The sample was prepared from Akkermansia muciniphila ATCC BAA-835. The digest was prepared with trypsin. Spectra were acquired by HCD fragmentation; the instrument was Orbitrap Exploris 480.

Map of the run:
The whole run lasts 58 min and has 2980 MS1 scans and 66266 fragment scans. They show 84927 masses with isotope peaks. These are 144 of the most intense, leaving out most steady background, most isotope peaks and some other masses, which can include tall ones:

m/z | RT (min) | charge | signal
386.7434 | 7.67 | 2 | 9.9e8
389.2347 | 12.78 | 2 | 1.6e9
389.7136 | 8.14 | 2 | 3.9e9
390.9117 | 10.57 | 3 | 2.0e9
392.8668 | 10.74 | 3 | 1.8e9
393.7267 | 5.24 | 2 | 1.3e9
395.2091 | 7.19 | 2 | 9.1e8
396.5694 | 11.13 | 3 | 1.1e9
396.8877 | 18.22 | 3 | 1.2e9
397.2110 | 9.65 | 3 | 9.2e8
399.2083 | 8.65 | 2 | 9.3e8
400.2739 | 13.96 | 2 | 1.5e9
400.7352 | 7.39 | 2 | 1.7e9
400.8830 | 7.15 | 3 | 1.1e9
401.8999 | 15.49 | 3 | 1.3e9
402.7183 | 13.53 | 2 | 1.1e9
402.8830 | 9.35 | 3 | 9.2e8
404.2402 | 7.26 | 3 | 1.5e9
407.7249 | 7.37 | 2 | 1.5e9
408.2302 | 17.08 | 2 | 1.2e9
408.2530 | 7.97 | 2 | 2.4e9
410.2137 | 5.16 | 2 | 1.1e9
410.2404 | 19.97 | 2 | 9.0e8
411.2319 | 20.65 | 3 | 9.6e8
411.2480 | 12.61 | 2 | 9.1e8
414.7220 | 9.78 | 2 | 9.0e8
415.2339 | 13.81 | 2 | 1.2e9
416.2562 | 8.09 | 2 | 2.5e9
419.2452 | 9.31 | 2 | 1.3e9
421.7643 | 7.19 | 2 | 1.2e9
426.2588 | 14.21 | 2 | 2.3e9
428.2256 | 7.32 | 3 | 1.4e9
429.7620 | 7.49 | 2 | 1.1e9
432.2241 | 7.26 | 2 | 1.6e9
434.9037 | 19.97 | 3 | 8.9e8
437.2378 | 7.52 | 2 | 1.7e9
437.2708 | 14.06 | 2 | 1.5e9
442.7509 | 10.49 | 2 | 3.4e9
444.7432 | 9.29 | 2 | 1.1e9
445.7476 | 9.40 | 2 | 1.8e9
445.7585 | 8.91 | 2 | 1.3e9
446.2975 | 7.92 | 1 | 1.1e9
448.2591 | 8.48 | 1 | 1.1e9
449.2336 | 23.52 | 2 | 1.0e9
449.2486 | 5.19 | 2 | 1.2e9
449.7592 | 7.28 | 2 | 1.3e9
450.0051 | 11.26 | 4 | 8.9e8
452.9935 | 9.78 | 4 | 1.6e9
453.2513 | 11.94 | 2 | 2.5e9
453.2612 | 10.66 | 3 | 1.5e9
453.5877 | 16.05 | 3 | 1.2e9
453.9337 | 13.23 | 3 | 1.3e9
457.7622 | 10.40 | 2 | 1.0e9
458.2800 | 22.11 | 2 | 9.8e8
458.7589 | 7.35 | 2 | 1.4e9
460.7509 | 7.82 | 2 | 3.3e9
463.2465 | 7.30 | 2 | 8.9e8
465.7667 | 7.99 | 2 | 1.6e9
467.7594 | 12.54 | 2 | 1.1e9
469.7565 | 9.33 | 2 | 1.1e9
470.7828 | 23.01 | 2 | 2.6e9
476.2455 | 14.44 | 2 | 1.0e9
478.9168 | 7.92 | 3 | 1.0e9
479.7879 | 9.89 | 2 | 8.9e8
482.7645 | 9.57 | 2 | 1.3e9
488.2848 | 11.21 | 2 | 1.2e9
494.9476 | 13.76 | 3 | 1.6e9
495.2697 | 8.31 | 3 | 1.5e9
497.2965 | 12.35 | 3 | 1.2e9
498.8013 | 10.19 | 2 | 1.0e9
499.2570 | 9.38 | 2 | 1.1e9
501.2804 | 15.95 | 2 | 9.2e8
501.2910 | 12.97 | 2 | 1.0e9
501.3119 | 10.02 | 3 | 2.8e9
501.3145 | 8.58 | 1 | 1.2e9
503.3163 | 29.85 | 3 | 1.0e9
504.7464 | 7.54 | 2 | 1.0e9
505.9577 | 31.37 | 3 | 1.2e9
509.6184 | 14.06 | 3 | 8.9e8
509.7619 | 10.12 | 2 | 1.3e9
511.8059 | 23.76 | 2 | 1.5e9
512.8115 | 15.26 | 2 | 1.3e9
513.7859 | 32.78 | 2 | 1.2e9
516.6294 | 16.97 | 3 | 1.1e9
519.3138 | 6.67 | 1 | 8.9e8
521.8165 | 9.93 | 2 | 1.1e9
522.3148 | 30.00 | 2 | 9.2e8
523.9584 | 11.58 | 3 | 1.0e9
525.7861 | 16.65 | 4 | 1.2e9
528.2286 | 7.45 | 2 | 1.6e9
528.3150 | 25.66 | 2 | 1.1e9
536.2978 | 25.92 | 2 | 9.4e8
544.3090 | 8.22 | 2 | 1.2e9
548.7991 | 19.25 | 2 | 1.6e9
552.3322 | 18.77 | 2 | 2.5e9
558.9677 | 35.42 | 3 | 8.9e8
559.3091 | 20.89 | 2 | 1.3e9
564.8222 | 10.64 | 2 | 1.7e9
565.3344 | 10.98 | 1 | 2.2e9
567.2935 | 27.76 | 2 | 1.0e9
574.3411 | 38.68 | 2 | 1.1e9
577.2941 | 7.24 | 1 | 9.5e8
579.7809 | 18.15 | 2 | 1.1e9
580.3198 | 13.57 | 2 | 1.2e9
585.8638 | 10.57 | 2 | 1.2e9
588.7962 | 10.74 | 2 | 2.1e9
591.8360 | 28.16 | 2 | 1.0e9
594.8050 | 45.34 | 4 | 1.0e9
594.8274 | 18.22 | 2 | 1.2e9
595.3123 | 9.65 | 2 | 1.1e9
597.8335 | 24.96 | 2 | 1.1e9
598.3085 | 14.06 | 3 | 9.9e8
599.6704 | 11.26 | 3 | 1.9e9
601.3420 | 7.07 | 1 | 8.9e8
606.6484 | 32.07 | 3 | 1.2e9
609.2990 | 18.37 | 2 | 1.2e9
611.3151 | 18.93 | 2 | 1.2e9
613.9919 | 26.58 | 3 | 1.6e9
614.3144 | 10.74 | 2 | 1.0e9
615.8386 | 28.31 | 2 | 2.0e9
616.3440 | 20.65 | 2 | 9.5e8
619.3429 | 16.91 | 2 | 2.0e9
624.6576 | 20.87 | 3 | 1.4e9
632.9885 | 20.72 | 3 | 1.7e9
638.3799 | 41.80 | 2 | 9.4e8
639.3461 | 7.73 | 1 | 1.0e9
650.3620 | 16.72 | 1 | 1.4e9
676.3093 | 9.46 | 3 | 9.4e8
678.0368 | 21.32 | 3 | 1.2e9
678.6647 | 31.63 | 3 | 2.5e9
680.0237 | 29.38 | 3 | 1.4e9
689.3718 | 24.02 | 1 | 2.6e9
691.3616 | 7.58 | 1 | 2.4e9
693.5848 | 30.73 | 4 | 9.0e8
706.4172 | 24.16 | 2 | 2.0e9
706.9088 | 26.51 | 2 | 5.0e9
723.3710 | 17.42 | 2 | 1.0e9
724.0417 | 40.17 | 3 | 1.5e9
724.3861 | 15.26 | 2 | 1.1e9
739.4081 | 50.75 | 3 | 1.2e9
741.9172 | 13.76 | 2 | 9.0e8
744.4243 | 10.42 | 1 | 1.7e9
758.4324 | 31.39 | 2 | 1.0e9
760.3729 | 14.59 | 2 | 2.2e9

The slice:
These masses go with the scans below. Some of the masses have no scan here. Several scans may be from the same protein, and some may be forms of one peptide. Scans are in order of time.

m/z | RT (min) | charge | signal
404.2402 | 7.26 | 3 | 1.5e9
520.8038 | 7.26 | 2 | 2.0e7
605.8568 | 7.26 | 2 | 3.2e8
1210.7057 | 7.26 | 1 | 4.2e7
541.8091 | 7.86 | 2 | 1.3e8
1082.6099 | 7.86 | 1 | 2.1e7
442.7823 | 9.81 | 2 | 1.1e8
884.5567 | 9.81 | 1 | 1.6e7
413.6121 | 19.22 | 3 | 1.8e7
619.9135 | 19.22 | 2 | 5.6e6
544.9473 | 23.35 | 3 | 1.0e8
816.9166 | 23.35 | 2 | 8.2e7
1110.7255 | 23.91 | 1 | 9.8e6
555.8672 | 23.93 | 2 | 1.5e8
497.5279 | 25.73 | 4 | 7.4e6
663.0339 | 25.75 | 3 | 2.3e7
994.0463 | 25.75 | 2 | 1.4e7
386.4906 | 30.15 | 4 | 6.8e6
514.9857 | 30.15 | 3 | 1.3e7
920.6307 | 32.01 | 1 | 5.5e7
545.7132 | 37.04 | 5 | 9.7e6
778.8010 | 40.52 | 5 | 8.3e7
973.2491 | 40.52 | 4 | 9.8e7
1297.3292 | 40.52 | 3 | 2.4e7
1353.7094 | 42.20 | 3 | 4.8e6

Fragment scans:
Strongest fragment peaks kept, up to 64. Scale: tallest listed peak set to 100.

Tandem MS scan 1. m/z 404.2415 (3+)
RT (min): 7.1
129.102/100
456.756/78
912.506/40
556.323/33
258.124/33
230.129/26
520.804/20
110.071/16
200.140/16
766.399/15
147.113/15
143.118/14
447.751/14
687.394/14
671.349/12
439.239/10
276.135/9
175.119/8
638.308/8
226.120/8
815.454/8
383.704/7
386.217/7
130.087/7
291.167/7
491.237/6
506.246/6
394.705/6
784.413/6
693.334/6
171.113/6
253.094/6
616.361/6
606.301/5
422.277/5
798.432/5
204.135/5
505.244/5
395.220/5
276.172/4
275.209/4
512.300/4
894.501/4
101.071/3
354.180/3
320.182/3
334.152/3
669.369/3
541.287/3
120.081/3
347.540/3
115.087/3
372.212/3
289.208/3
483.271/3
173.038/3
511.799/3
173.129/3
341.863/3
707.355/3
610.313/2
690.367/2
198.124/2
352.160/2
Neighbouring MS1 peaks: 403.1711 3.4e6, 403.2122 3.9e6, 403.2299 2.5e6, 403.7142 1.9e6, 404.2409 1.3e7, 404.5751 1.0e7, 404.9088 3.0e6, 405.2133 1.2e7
Annotated peaks: 147.113 = y_1; 275.209 = y_2; 422.277 = y_3; 616.361 = y_5; 687.394 = y_6; 815.454 = y_7; 912.506 = y_8; 456.756 = y_8 2+; 520.804 = y_9 2+; 347.540 = y_9 3+; 556.323 = y_10 2+; 171.113 = b_2; 395.220 = b_8 2+; 129.102 = y_1-H2O; 130.087 = y_1-NH3; 798.432 = y_7-NH3; 386.217 = b_8-H2O 2+; 143.118 = a_2; 198.124 = internal PQ-CO; 200.140 = internal AK; 226.120 = internal PQ; 276.172 = internal FK; 354.180 = internal PQAG; 491.237 = internal PQAGH; 638.308 = internal PQAGHF; 101.071 = immonium Q; 110.071 = immonium H; 120.081 = immonium F
Assignment: VAKPQAGHFKK
Est. probability: 99%
Source protein: Large ribosomal subunit protein uL3 (rplC, B2UMU0)

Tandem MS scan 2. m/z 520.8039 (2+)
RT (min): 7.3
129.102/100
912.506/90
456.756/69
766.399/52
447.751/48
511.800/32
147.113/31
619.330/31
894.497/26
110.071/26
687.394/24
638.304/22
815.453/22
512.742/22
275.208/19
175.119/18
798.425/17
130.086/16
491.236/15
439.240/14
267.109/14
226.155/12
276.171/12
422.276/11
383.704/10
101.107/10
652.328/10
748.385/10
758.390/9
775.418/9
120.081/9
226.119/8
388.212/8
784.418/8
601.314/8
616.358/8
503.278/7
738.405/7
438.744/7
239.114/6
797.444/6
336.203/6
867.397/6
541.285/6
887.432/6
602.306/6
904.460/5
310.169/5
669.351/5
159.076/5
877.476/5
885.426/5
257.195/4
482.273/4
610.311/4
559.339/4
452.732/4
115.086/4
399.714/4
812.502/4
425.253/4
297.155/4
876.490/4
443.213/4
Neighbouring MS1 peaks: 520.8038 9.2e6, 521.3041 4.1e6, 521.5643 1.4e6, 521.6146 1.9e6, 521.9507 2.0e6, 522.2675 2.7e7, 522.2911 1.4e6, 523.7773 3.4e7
Against scan 1, the neutral mass is about 170.11 Da lighter. The two peak together, so the shorter may have broken off the longer in the ion source. The peaks in common include that scan's y_1, y_2, y_3, y_5, y_6, y_7, y_8 and y_8 2+. Shifted by that mass, divided by the ion's charge: that scan's b_8 2+ to 310.169 (b_6 2+ here).
Annotated peaks: 147.113 = y_1; 275.208 = y_2; 422.276 = y_3; 559.339 = y_4; 616.358 = y_5; 687.394 = y_6; 815.453 = y_7; 912.506 = y_8; 456.756 = y_8 2+; 226.155 = b_2; 425.253 = b_4; 482.273 = b_5; 619.330 = b_6; 310.169 = b_6 2+; 766.399 = b_7; 383.704 = b_7 2+; 894.497 = b_8; 447.751 = b_8 2+; 129.102 = y_1-H2O; 130.086 = y_1-NH3; 257.195 = y_2-H2O; 798.425 = y_7-NH3; 399.714 = y_7-NH3 2+; 336.203 = b_3-H2O; 602.306 = b_6-NH3; 748.385 = b_7-H2O; 876.490 = b_8-H2O; 877.476 = b_8-NH3; 438.744 = b_8-H2O 2+; 439.240 = b_8-NH3 2+; 101.107 = a_1; 738.405 = a_7; 511.800 = parent-H2O 2+; 226.119 = internal PQ; 276.171 = internal FK; 297.155 = internal PQA; 491.236 = internal PQAGH; 638.304 = internal PQAGHF; 110.071 = immonium H; 120.081 = immonium F
Assignment: KPQAGHFKK
Est. probability: 99%
Source protein: Large ribosomal subunit protein uL3 (rplC, B2UMU0)

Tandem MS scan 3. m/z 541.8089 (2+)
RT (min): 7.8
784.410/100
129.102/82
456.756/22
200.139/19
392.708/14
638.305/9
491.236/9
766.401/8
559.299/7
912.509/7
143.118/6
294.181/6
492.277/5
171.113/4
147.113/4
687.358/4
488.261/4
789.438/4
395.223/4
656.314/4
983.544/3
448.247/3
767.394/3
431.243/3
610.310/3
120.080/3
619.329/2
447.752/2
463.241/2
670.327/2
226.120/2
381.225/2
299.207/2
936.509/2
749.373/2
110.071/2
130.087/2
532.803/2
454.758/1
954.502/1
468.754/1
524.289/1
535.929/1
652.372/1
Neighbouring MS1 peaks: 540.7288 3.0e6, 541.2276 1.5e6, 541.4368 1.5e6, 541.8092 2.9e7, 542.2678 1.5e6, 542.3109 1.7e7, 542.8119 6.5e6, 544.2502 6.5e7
Against scan 1, this peptide measures about 128.10 Da lighter. Recurring here: scan 1's b_2, b_8 2+ and y_1. Moved by the same mass: that scan's y_3 to 294.181 (y_2 here), y_5 to 488.261 (y_4 here), y_6 to 559.299 (y_5 here), y_7 to 687.358 (y_6 here), y_8 to 784.410 (y_7 here).
Annotated peaks: 147.113 = y_1; 294.181 = y_2; 431.243 = y_3; 488.261 = y_4; 559.299 = y_5; 687.358 = y_6; 784.410 = y_7; 392.708 = y_7 2+; 912.509 = y_8; 456.756 = y_8 2+; 983.544 = y_9; 492.277 = y_9 2+; 171.113 = b_2; 299.207 = b_3; 652.372 = b_7; 789.438 = b_8; 395.223 = b_8 2+; 936.509 = b_9; 468.754 = b_9 2+; 129.102 = y_1-H2O; 130.087 = y_1-NH3; 670.327 = y_6-NH3; 767.394 = y_7-NH3; 448.247 = y_8-NH3 2+; 143.118 = a_2; 532.803 = parent-H2O 2+; 200.139 = internal AK; 226.120 = internal PQ; 491.236 = internal PQAGH; 638.305 = internal PQAGHF; 110.071 = immonium H; 120.080 = immonium F
Assignment: VAKPQAGHFK
Est. probability: 99%
Source protein: Large ribosomal subunit protein uL3 (rplC, B2UMU0)

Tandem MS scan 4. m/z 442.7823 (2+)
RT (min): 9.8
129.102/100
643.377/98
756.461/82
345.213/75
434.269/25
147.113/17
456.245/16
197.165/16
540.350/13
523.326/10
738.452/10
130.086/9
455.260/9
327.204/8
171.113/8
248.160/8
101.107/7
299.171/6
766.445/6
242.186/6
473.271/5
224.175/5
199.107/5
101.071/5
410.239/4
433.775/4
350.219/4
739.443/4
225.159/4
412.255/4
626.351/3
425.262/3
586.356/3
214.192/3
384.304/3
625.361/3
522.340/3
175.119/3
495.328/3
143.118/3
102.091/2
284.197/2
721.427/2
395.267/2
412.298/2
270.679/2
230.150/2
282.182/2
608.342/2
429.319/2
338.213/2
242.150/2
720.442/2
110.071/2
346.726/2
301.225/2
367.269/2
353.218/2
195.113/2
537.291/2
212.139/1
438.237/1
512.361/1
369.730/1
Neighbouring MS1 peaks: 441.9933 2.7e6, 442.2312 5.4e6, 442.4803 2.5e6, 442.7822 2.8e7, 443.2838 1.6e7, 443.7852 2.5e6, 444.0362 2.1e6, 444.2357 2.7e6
Annotated peaks: 147.113 = y_1; 248.160 = y_2; 345.213 = y_3; 473.271 = y_4; 586.356 = y_5; 643.377 = y_6; 756.461 = y_7; 242.186 = b_2; 540.350 = b_5; 270.679 = b_5 2+; 738.452 = b_7; 369.730 = b_7 2+; 129.102 = y_1-H2O; 130.086 = y_1-NH3; 230.150 = y_2-H2O; 327.204 = y_3-H2O; 455.260 = y_4-H2O; 456.245 = y_4-NH3; 625.361 = y_6-H2O; 626.351 = y_6-NH3; 224.175 = b_2-H2O; 225.159 = b_2-NH3; 282.182 = b_3-NH3; 395.267 = b_4-NH3; 522.340 = b_5-H2O; 523.326 = b_5-NH3; 720.442 = b_7-H2O; 721.427 = b_7-NH3; 101.107 = a_1; 214.192 = a_2; 433.775 = parent-H2O 2+; 434.269 = parent-NH3 2+; 143.118 = internal LG-CO; 171.113 = internal LG; 199.107 = internal PT; 242.150 = internal IQ; 284.197 = internal LGI; 299.171 = internal GIQ; 412.255 = internal LGIQ; 101.071 = immonium Q
Assignment: KLGIQPTK
Est. probability: 99%
Source protein: Large ribosomal subunit protein uL3 (rplC, B2UMU0)

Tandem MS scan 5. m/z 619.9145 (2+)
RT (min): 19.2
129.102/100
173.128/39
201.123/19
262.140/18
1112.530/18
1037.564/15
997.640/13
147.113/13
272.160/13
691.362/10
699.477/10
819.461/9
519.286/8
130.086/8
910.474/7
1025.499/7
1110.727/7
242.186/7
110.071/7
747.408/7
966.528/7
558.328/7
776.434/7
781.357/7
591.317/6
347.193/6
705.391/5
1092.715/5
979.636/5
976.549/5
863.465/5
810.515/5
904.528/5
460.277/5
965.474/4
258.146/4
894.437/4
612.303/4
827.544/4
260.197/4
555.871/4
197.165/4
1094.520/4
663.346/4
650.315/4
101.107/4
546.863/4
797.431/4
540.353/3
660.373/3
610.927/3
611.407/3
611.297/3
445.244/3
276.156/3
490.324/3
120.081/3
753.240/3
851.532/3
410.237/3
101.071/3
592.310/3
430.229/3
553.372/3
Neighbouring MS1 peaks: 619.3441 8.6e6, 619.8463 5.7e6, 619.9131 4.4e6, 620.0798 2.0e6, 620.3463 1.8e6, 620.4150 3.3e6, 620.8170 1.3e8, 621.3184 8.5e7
Compared with scan 4, this peptide measures about 354.26 Da heavier. Shared peaks include scan 4's b_2, b_5 and y_1. Shifted by that mass, divided by the ion's charge: scan 4's b_7 to 1092.715 (b_10 here), b_7 2+ to 546.863 (b_10 2+ here), y_3 to 699.477 (y_6 here), y_4 to 827.544 (y_7 here), y_6 to 997.640 (y_9 here).
Annotated peaks: 147.113 = y_1; 260.197 = y_2; 699.477 = y_6; 827.544 = y_7; 997.640 = y_9; 1110.727 = y_10; 555.871 = y_10 2+; 242.186 = b_2; 540.353 = b_5; 979.636 = b_9; 490.324 = b_9 2+; 1092.715 = b_10; 546.863 = b_10 2+; 129.102 = y_1-H2O; 130.086 = y_1-NH3; 810.515 = y_7-NH3; 101.107 = a_1; 611.407 = parent-NH3 2+; 101.071 = immonium Q
Assignment: KLGIQPTKLLK
Est. probability: 99%
Source protein: Large ribosomal subunit protein uL3 (rplC, B2UMU0)
Likely also present: KSDYGVMLAEK (2+), giving 276.156 = y_2; 347.193 = y_3; 460.277 = y_4; 591.317 = y_5; 650.315 = b_6; 747.408 = y_7; 781.357 = b_7; 894.437 = b_8; 910.474 = y_8; 965.474 = b_9; 1025.499 = y_9; 1094.520 = b_10; 1112.530 = y_10

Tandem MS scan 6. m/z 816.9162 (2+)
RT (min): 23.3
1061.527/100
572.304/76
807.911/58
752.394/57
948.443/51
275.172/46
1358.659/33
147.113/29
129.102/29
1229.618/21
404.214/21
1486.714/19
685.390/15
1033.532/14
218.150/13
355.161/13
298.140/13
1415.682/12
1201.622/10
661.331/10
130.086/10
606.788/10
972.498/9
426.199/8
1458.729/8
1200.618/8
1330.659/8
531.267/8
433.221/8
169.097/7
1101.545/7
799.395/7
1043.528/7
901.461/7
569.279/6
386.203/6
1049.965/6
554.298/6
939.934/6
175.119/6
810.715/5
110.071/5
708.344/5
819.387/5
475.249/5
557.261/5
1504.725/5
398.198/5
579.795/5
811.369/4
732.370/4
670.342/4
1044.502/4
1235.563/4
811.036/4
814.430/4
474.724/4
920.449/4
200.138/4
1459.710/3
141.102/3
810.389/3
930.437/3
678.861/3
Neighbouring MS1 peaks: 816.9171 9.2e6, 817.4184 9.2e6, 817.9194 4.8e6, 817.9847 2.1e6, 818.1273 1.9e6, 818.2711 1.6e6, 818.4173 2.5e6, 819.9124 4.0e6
Annotated peaks: 147.113 = y_1; 218.150 = y_2; 275.172 = y_3; 404.214 = y_4; 475.249 = y_5; 572.304 = y_6; 685.390 = y_7; 814.430 = y_8; 901.461 = y_9; 972.498 = y_10; 1101.545 = y_11; 1200.618 = y_12; 678.861 = y_13 2+; 752.394 = y_14 2+; 433.221 = b_3; 661.331 = b_5; 732.370 = b_6; 948.443 = b_8; 474.724 = b_8 2+; 1061.527 = b_9; 531.267 = b_9 2+; 579.795 = b_10 2+; 1229.618 = b_11; 1358.659 = b_12; 1415.682 = b_13; 708.344 = b_13 2+; 1486.714 = b_14; 129.102 = y_1-H2O; 130.086 = y_1-NH3; 200.138 = y_2-H2O; 386.203 = y_4-H2O; 554.298 = y_6-H2O; 670.342 = y_13-NH3 2+; 930.437 = b_8-H2O; 1044.502 = b_9-NH3; 920.449 = a_8; 1033.532 = a_9; 1201.622 = a_11; 1330.659 = a_12; 1458.729 = a_14; 807.911 = parent-H2O 2+; 141.102 = internal PA-CO; 169.097 = internal PA; 298.140 = internal PAE; 355.161 = internal PAEG; 426.199 = internal PAEGA
Assignment: EFRVEASELPAEGAK
Est. probability: 99%
Source protein: Large ribosomal subunit protein uL3 (rplC, B2UMU0)

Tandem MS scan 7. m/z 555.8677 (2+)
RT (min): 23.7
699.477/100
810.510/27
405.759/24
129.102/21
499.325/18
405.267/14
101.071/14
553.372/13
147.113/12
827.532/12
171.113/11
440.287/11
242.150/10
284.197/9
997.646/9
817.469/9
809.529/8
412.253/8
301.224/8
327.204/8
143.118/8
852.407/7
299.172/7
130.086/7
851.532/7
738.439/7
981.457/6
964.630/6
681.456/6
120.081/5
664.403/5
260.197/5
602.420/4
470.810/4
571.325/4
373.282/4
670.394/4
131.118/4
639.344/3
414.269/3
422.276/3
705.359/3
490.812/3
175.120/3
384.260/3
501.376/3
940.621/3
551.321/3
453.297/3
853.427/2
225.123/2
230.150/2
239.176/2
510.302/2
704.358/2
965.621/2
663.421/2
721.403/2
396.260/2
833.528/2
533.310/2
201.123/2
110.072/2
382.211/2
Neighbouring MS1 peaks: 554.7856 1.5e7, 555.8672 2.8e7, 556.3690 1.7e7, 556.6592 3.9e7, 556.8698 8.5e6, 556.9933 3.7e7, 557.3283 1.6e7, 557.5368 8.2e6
Relative to scan 5, this peptide measures about 128.09 Da lighter. Shared peaks include that scan's y_1, y_2, y_6, y_7 and y_9. Shifted by that mass: scan 5's b_5 to 412.253 (b_4 here), b_9 to 851.532 (b_8 here), b_10 to 964.630 (b_9 here).
Annotated peaks: 147.113 = y_1; 260.197 = y_2; 373.282 = y_3; 501.376 = y_4; 602.420 = y_5; 699.477 = y_6; 827.532 = y_7; 414.269 = y_7 2+; 940.621 = y_8; 470.810 = y_8 2+; 997.646 = y_9; 499.325 = y_9 2+; 171.113 = b_2; 284.197 = b_3; 412.253 = b_4; 738.439 = b_7; 851.532 = b_8; 964.630 = b_9; 129.102 = y_1-H2O; 130.086 = y_1-NH3; 681.456 = y_6-H2O; 809.529 = y_7-H2O; 810.510 = y_7-NH3; 405.267 = y_7-H2O 2+; 405.759 = y_7-NH3 2+; 490.812 = y_9-NH3 2+; 833.528 = b_8-H2O; 143.118 = a_2; 384.260 = a_4; 230.150 = internal TK; 242.150 = internal IQ; 299.172 = internal GIQ; 327.204 = internal PTK; 440.287 = internal PTKL; 553.372 = internal PTKLL; 101.071 = immonium Q
Assignment: LGIQPTKLLK
Est. probability: 99%
Source protein: Large ribosomal subunit protein uL3 (rplC, B2UMU0)

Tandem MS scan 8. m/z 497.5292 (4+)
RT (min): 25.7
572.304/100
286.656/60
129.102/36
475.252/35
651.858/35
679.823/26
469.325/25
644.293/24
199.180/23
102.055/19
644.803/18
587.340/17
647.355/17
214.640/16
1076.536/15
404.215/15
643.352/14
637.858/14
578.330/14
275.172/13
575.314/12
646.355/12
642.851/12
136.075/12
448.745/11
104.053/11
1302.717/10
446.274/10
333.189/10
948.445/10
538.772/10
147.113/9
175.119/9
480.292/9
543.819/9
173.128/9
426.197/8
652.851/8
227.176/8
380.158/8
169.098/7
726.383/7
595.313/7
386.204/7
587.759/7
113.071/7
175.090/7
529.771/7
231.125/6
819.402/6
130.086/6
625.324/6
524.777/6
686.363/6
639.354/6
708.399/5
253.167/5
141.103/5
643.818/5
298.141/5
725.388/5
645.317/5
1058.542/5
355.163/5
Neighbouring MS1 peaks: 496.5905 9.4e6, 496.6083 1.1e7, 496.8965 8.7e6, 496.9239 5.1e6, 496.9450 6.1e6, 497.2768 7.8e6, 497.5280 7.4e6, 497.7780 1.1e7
Against scan 6, the neutral mass is about 354.27 Da heavier. The peaks in common include that scan's y_1, y_3, y_4, y_5 and y_6. Shifted by that mass, divided by the ion's charge: scan 6's b_8 to 1302.717 (b_11 here), b_8 2+ to 651.858 (b_11 2+ here), b_9 2+ to 708.399 (b_12 2+ here).
Annotated peaks: 147.113 = y_1; 275.172 = y_3; 404.215 = y_4; 475.252 = y_5; 572.304 = y_6; 286.656 = y_6 2+; 227.176 = b_2; 543.819 = b_9 2+; 587.340 = b_10 2+; 1302.717 = b_11; 651.858 = b_11 2+; 708.399 = b_12 2+; 129.102 = y_1-H2O; 130.086 = y_1-NH3; 386.204 = y_4-H2O; 578.330 = b_10-H2O 2+; 642.851 = b_11-H2O 2+; 199.180 = a_2; 141.103 = internal PA-CO; 169.098 = internal PA; 298.141 = internal PAE; 355.163 = internal PAEG; 426.197 = internal PAEGA; 102.055 = immonium E; 643.352 = b_11-H2O 2+ M+1
Assignment: LLKEFRVEASELPAEGAK
Est. probability: 99%
Source protein: Large ribosomal subunit protein uL3 (rplC, B2UMU0)
Likely also present: SKTPEISVAELASR (3+), giving 175.119 = y_1; 333.189 = y_3; 446.274 = y_4; 575.314 = y_5; 646.355 = y_6

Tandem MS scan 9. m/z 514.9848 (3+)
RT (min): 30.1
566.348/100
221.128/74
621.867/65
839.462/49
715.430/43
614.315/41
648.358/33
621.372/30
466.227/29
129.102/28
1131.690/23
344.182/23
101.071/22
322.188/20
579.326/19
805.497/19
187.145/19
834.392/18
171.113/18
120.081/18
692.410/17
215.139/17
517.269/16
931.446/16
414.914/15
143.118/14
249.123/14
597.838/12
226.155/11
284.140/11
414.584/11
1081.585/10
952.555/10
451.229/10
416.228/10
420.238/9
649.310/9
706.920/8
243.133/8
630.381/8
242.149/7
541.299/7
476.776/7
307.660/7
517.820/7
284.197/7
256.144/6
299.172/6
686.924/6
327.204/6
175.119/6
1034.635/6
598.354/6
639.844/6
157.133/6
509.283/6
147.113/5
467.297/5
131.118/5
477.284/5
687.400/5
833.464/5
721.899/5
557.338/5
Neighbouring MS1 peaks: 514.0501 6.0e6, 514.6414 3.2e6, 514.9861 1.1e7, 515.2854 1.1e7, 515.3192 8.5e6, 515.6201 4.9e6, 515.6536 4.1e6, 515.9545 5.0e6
Compared with scan 7, this peptide measures about 432.21 Da heavier. Recurring here: that scan's b_2 and b_3. Shifted by that mass: scan 7's y_1 to 579.326 (y_4 here), y_2 to 692.410 (y_5 here), y_3 to 805.497 (y_6 here), y_5 to 1034.635 (y_8 here), y_6 to 1131.690 (y_9 here).
Annotated peaks: 175.119 = y_1; 322.188 = y_2; 451.229 = y_3; 579.326 = y_4; 692.410 = y_5; 805.497 = y_6; 467.297 = y_7 2+; 1034.635 = y_8; 517.820 = y_8 2+; 1131.690 = y_9; 566.348 = y_9 2+; 630.381 = y_10 2+; 686.924 = y_11 2+; 715.430 = y_12 2+; 171.113 = b_2; 284.197 = b_3; 557.338 = y_9-H2O 2+; 621.372 = y_10-H2O 2+; 621.867 = y_10-NH3 2+; 706.920 = y_12-NH3 2+; 143.118 = a_2; 242.149 = internal IQ; 299.172 = internal GIQ; 327.204 = internal PTK; 101.071 = immonium Q; 120.081 = immonium F
Assignment: LGIQPTKLLKEFR
Est. probability: 99%
Source protein: Large ribosomal subunit protein uL3 (rplC, B2UMU0)

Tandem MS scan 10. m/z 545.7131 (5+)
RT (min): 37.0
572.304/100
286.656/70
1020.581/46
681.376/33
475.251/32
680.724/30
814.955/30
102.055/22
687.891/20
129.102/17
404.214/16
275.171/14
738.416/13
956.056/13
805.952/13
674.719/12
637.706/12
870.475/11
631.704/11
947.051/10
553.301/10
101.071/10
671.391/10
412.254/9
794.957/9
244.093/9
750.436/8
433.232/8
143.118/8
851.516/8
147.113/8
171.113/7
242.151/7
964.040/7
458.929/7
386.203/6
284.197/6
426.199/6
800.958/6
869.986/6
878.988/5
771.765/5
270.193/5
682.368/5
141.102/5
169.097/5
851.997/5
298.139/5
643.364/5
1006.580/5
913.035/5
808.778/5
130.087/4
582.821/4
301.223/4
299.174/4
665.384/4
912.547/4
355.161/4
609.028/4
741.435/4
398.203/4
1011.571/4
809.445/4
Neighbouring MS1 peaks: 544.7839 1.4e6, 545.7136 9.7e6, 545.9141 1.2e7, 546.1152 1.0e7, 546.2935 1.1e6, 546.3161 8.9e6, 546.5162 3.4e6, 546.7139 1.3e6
Against scan 8, this peptide measures about 737.44 Da heavier. The peaks in common include that scan's y_1, y_3, y_4, y_5, y_6 and y_6 2+. Shifted by that mass, divided by the ion's charge: scan 8's b_9 2+ to 912.547 (b_16 2+ here), b_10 2+ to 956.056 (b_17 2+ here), b_11 2+ to 1020.581 (b_18 2+ here).
Annotated peaks: 147.113 = y_1; 275.171 = y_3; 404.214 = y_4; 475.251 = y_5; 572.304 = y_6; 286.656 = y_6 2+; 771.765 = y_21 3+; 171.113 = b_2; 284.197 = b_3; 412.254 = b_4; 912.547 = b_16 2+; 956.056 = b_17 2+; 637.706 = b_17 3+; 1020.581 = b_18 2+; 680.724 = b_18 3+; 129.102 = y_1-H2O; 130.087 = y_1-NH3; 386.203 = y_4-H2O; 947.051 = b_17-H2O 2+; 1011.571 = b_18-H2O 2+; 143.118 = a_2; 141.102 = internal PA-CO; 169.097 = internal PA; 242.151 = internal IQ; 298.139 = internal PAE; 355.161 = internal PAEG; 426.199 = internal PAEGA; 101.071 = immonium Q; 102.055 = immonium E
Assignment: LGIQPTKLLKEFRVEASELPAEGAK
Est. probability: 90%
Source protein: Large ribosomal subunit protein uL3 (rplC, B2UMU0)

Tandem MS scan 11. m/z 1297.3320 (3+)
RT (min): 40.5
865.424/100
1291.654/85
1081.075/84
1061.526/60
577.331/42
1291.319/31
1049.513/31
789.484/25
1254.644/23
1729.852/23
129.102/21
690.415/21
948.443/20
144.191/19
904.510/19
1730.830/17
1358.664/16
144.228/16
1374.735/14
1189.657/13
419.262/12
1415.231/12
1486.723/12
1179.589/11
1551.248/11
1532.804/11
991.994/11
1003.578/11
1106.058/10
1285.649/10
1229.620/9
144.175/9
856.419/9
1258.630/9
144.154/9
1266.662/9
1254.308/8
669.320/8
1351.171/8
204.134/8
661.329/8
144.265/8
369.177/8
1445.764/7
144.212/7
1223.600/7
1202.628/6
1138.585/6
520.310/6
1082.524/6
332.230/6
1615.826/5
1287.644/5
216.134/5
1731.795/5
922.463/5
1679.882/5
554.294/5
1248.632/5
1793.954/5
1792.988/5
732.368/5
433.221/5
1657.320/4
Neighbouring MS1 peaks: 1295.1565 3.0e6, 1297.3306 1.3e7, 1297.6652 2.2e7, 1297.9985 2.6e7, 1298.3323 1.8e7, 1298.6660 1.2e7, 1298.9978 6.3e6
Compared with scan 6, this peptide measures about 2257.16 Da heavier. Recurring here: that scan's b_3, b_5, b_6, b_8, b_9, b_11, b_12 and b_14.
Annotated peaks: 204.134 = y_2; 332.230 = y_3; 419.262 = y_4; 520.310 = y_5; 577.331 = y_6; 690.415 = y_7; 789.484 = y_8; 904.510 = y_9; 1003.578 = y_10; 1189.657 = y_11; 1374.735 = y_13; 1445.764 = y_14; 1532.804 = y_15; 1679.882 = y_16; 1081.075 = y_21 2+; 1138.585 = y_22 2+; 1202.628 = y_23 2+; 1266.662 = y_25 2+; 1415.231 = y_28 2+; 1254.308 = y_36 3+; 433.221 = b_3; 661.329 = b_5; 732.368 = b_6; 948.443 = b_8; 1061.526 = b_9; 1229.620 = b_11; 1358.664 = b_12; 1486.723 = b_14; 1729.852 = b_16; 865.424 = b_16 2+; 991.994 = b_19 2+; 1049.513 = b_20 2+; 1106.058 = b_21 2+; 1179.589 = b_22 2+; 1258.630 = b_24 2+; 1351.171 = b_26 2+; 1551.248 = b_29 2+; 1657.320 = b_31 2+; 129.102 = y_1-H2O; 856.419 = b_16-H2O 2+; 1291.319 = parent-H2O 3+; 1291.654 = parent-NH3 3+; 216.134 = internal SK; 369.177 = internal DPGV; 554.294 = internal PAEGAK; 1254.644 = y_36 3+ M+1
Assignment: EFRVEASELPAEGAKDPGVDLFSAGQWVDVIGTSKGK
Est. probability: 99%
Source protein: Large ribosomal subunit protein uL3 (rplC, B2UMU0)

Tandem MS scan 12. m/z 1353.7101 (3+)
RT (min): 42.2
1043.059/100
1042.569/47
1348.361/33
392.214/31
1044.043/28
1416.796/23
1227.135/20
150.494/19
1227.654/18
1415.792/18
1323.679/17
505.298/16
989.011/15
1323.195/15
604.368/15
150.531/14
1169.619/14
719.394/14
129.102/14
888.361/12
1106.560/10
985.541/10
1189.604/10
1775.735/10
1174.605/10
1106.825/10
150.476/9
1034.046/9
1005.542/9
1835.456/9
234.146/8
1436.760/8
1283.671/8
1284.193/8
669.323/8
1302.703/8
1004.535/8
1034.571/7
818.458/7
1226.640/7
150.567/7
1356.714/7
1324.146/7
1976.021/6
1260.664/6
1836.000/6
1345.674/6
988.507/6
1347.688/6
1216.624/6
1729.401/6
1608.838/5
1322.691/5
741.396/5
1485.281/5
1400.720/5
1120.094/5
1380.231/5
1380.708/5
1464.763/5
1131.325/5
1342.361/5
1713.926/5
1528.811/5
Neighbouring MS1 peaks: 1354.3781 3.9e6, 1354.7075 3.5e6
Annotated peaks: 234.146 = y_2; 392.214 = y_4; 505.298 = y_5; 604.368 = y_6; 719.394 = y_7; 818.458 = y_8; 1004.535 = y_9; 1189.604 = y_11; 1260.664 = y_12; 1347.688 = y_13; 1976.021 = y_19; 988.507 = y_19 2+; 1302.703 = b_11; 1415.792 = b_12; 1042.569 = b_19 2+; 1226.640 = b_23 2+; 1356.714 = b_25 2+; 129.102 = y_1-H2O; 1034.046 = b_19-NH3 2+; 1005.542 = y_9 M+1; 1227.135 = b_23 2+ M+1; 1416.796 = b_12 M+1
Assignment: LLKEFRVEASELPAEGAKDPGVDLFSAGQWVDVIGTSK
Est. probability: 90%
Source protein: Large ribosomal subunit protein uL3 (rplC, B2UMU0)

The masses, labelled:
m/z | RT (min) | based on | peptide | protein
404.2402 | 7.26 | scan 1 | VAKPQAGHFKK | rplC
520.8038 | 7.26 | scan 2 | KPQAGHFKK | rplC
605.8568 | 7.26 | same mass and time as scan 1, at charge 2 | VAKPQAGHFKK | rplC
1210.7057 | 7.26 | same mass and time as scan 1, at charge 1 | VAKPQAGHFKK | rplC
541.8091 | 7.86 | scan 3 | VAKPQAGHFK | rplC
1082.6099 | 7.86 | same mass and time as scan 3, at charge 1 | VAKPQAGHFK | rplC
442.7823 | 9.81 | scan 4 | KLGIQPTK | rplC
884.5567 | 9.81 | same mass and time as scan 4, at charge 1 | KLGIQPTK | rplC
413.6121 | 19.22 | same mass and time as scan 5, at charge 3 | KLGIQPTKLLK | rplC
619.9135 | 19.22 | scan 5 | KLGIQPTKLLK | rplC
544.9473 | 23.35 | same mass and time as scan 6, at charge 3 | EFRVEASELPAEGAK | rplC
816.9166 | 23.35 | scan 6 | EFRVEASELPAEGAK | rplC
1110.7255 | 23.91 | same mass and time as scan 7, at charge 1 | LGIQPTKLLK | rplC
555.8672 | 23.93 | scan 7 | LGIQPTKLLK | rplC
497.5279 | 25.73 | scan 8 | LLKEFRVEASELPAEGAK | rplC
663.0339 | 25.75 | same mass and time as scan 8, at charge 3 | LLKEFRVEASELPAEGAK | rplC
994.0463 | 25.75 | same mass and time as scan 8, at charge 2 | LLKEFRVEASELPAEGAK | rplC
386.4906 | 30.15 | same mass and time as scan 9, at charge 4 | LGIQPTKLLKEFR | rplC
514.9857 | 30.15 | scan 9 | LGIQPTKLLKEFR | rplC
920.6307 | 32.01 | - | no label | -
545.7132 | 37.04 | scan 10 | LGIQPTKLLKEFRVEASELPAEGAK | rplC
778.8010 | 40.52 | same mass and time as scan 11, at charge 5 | EFRVEASELPAEGAKDPGVDLFSAGQWVDVIGTSKGK | rplC
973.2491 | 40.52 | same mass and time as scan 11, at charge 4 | EFRVEASELPAEGAKDPGVDLFSAGQWVDVIGTSKGK | rplC
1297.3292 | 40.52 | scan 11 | EFRVEASELPAEGAKDPGVDLFSAGQWVDVIGTSKGK | rplC
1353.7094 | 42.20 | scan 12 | LLKEFRVEASELPAEGAKDPGVDLFSAGQWVDVIGTSK | rplC

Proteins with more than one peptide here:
- Scans 1, 2, 3, 4, 5, 6, 7, 8, 9, 10, 11 and 12: 12 peptides of Large ribosomal subunit protein uL3 (rplC, B2UMU0). These scans cover residues 62-119 of its 211 residues.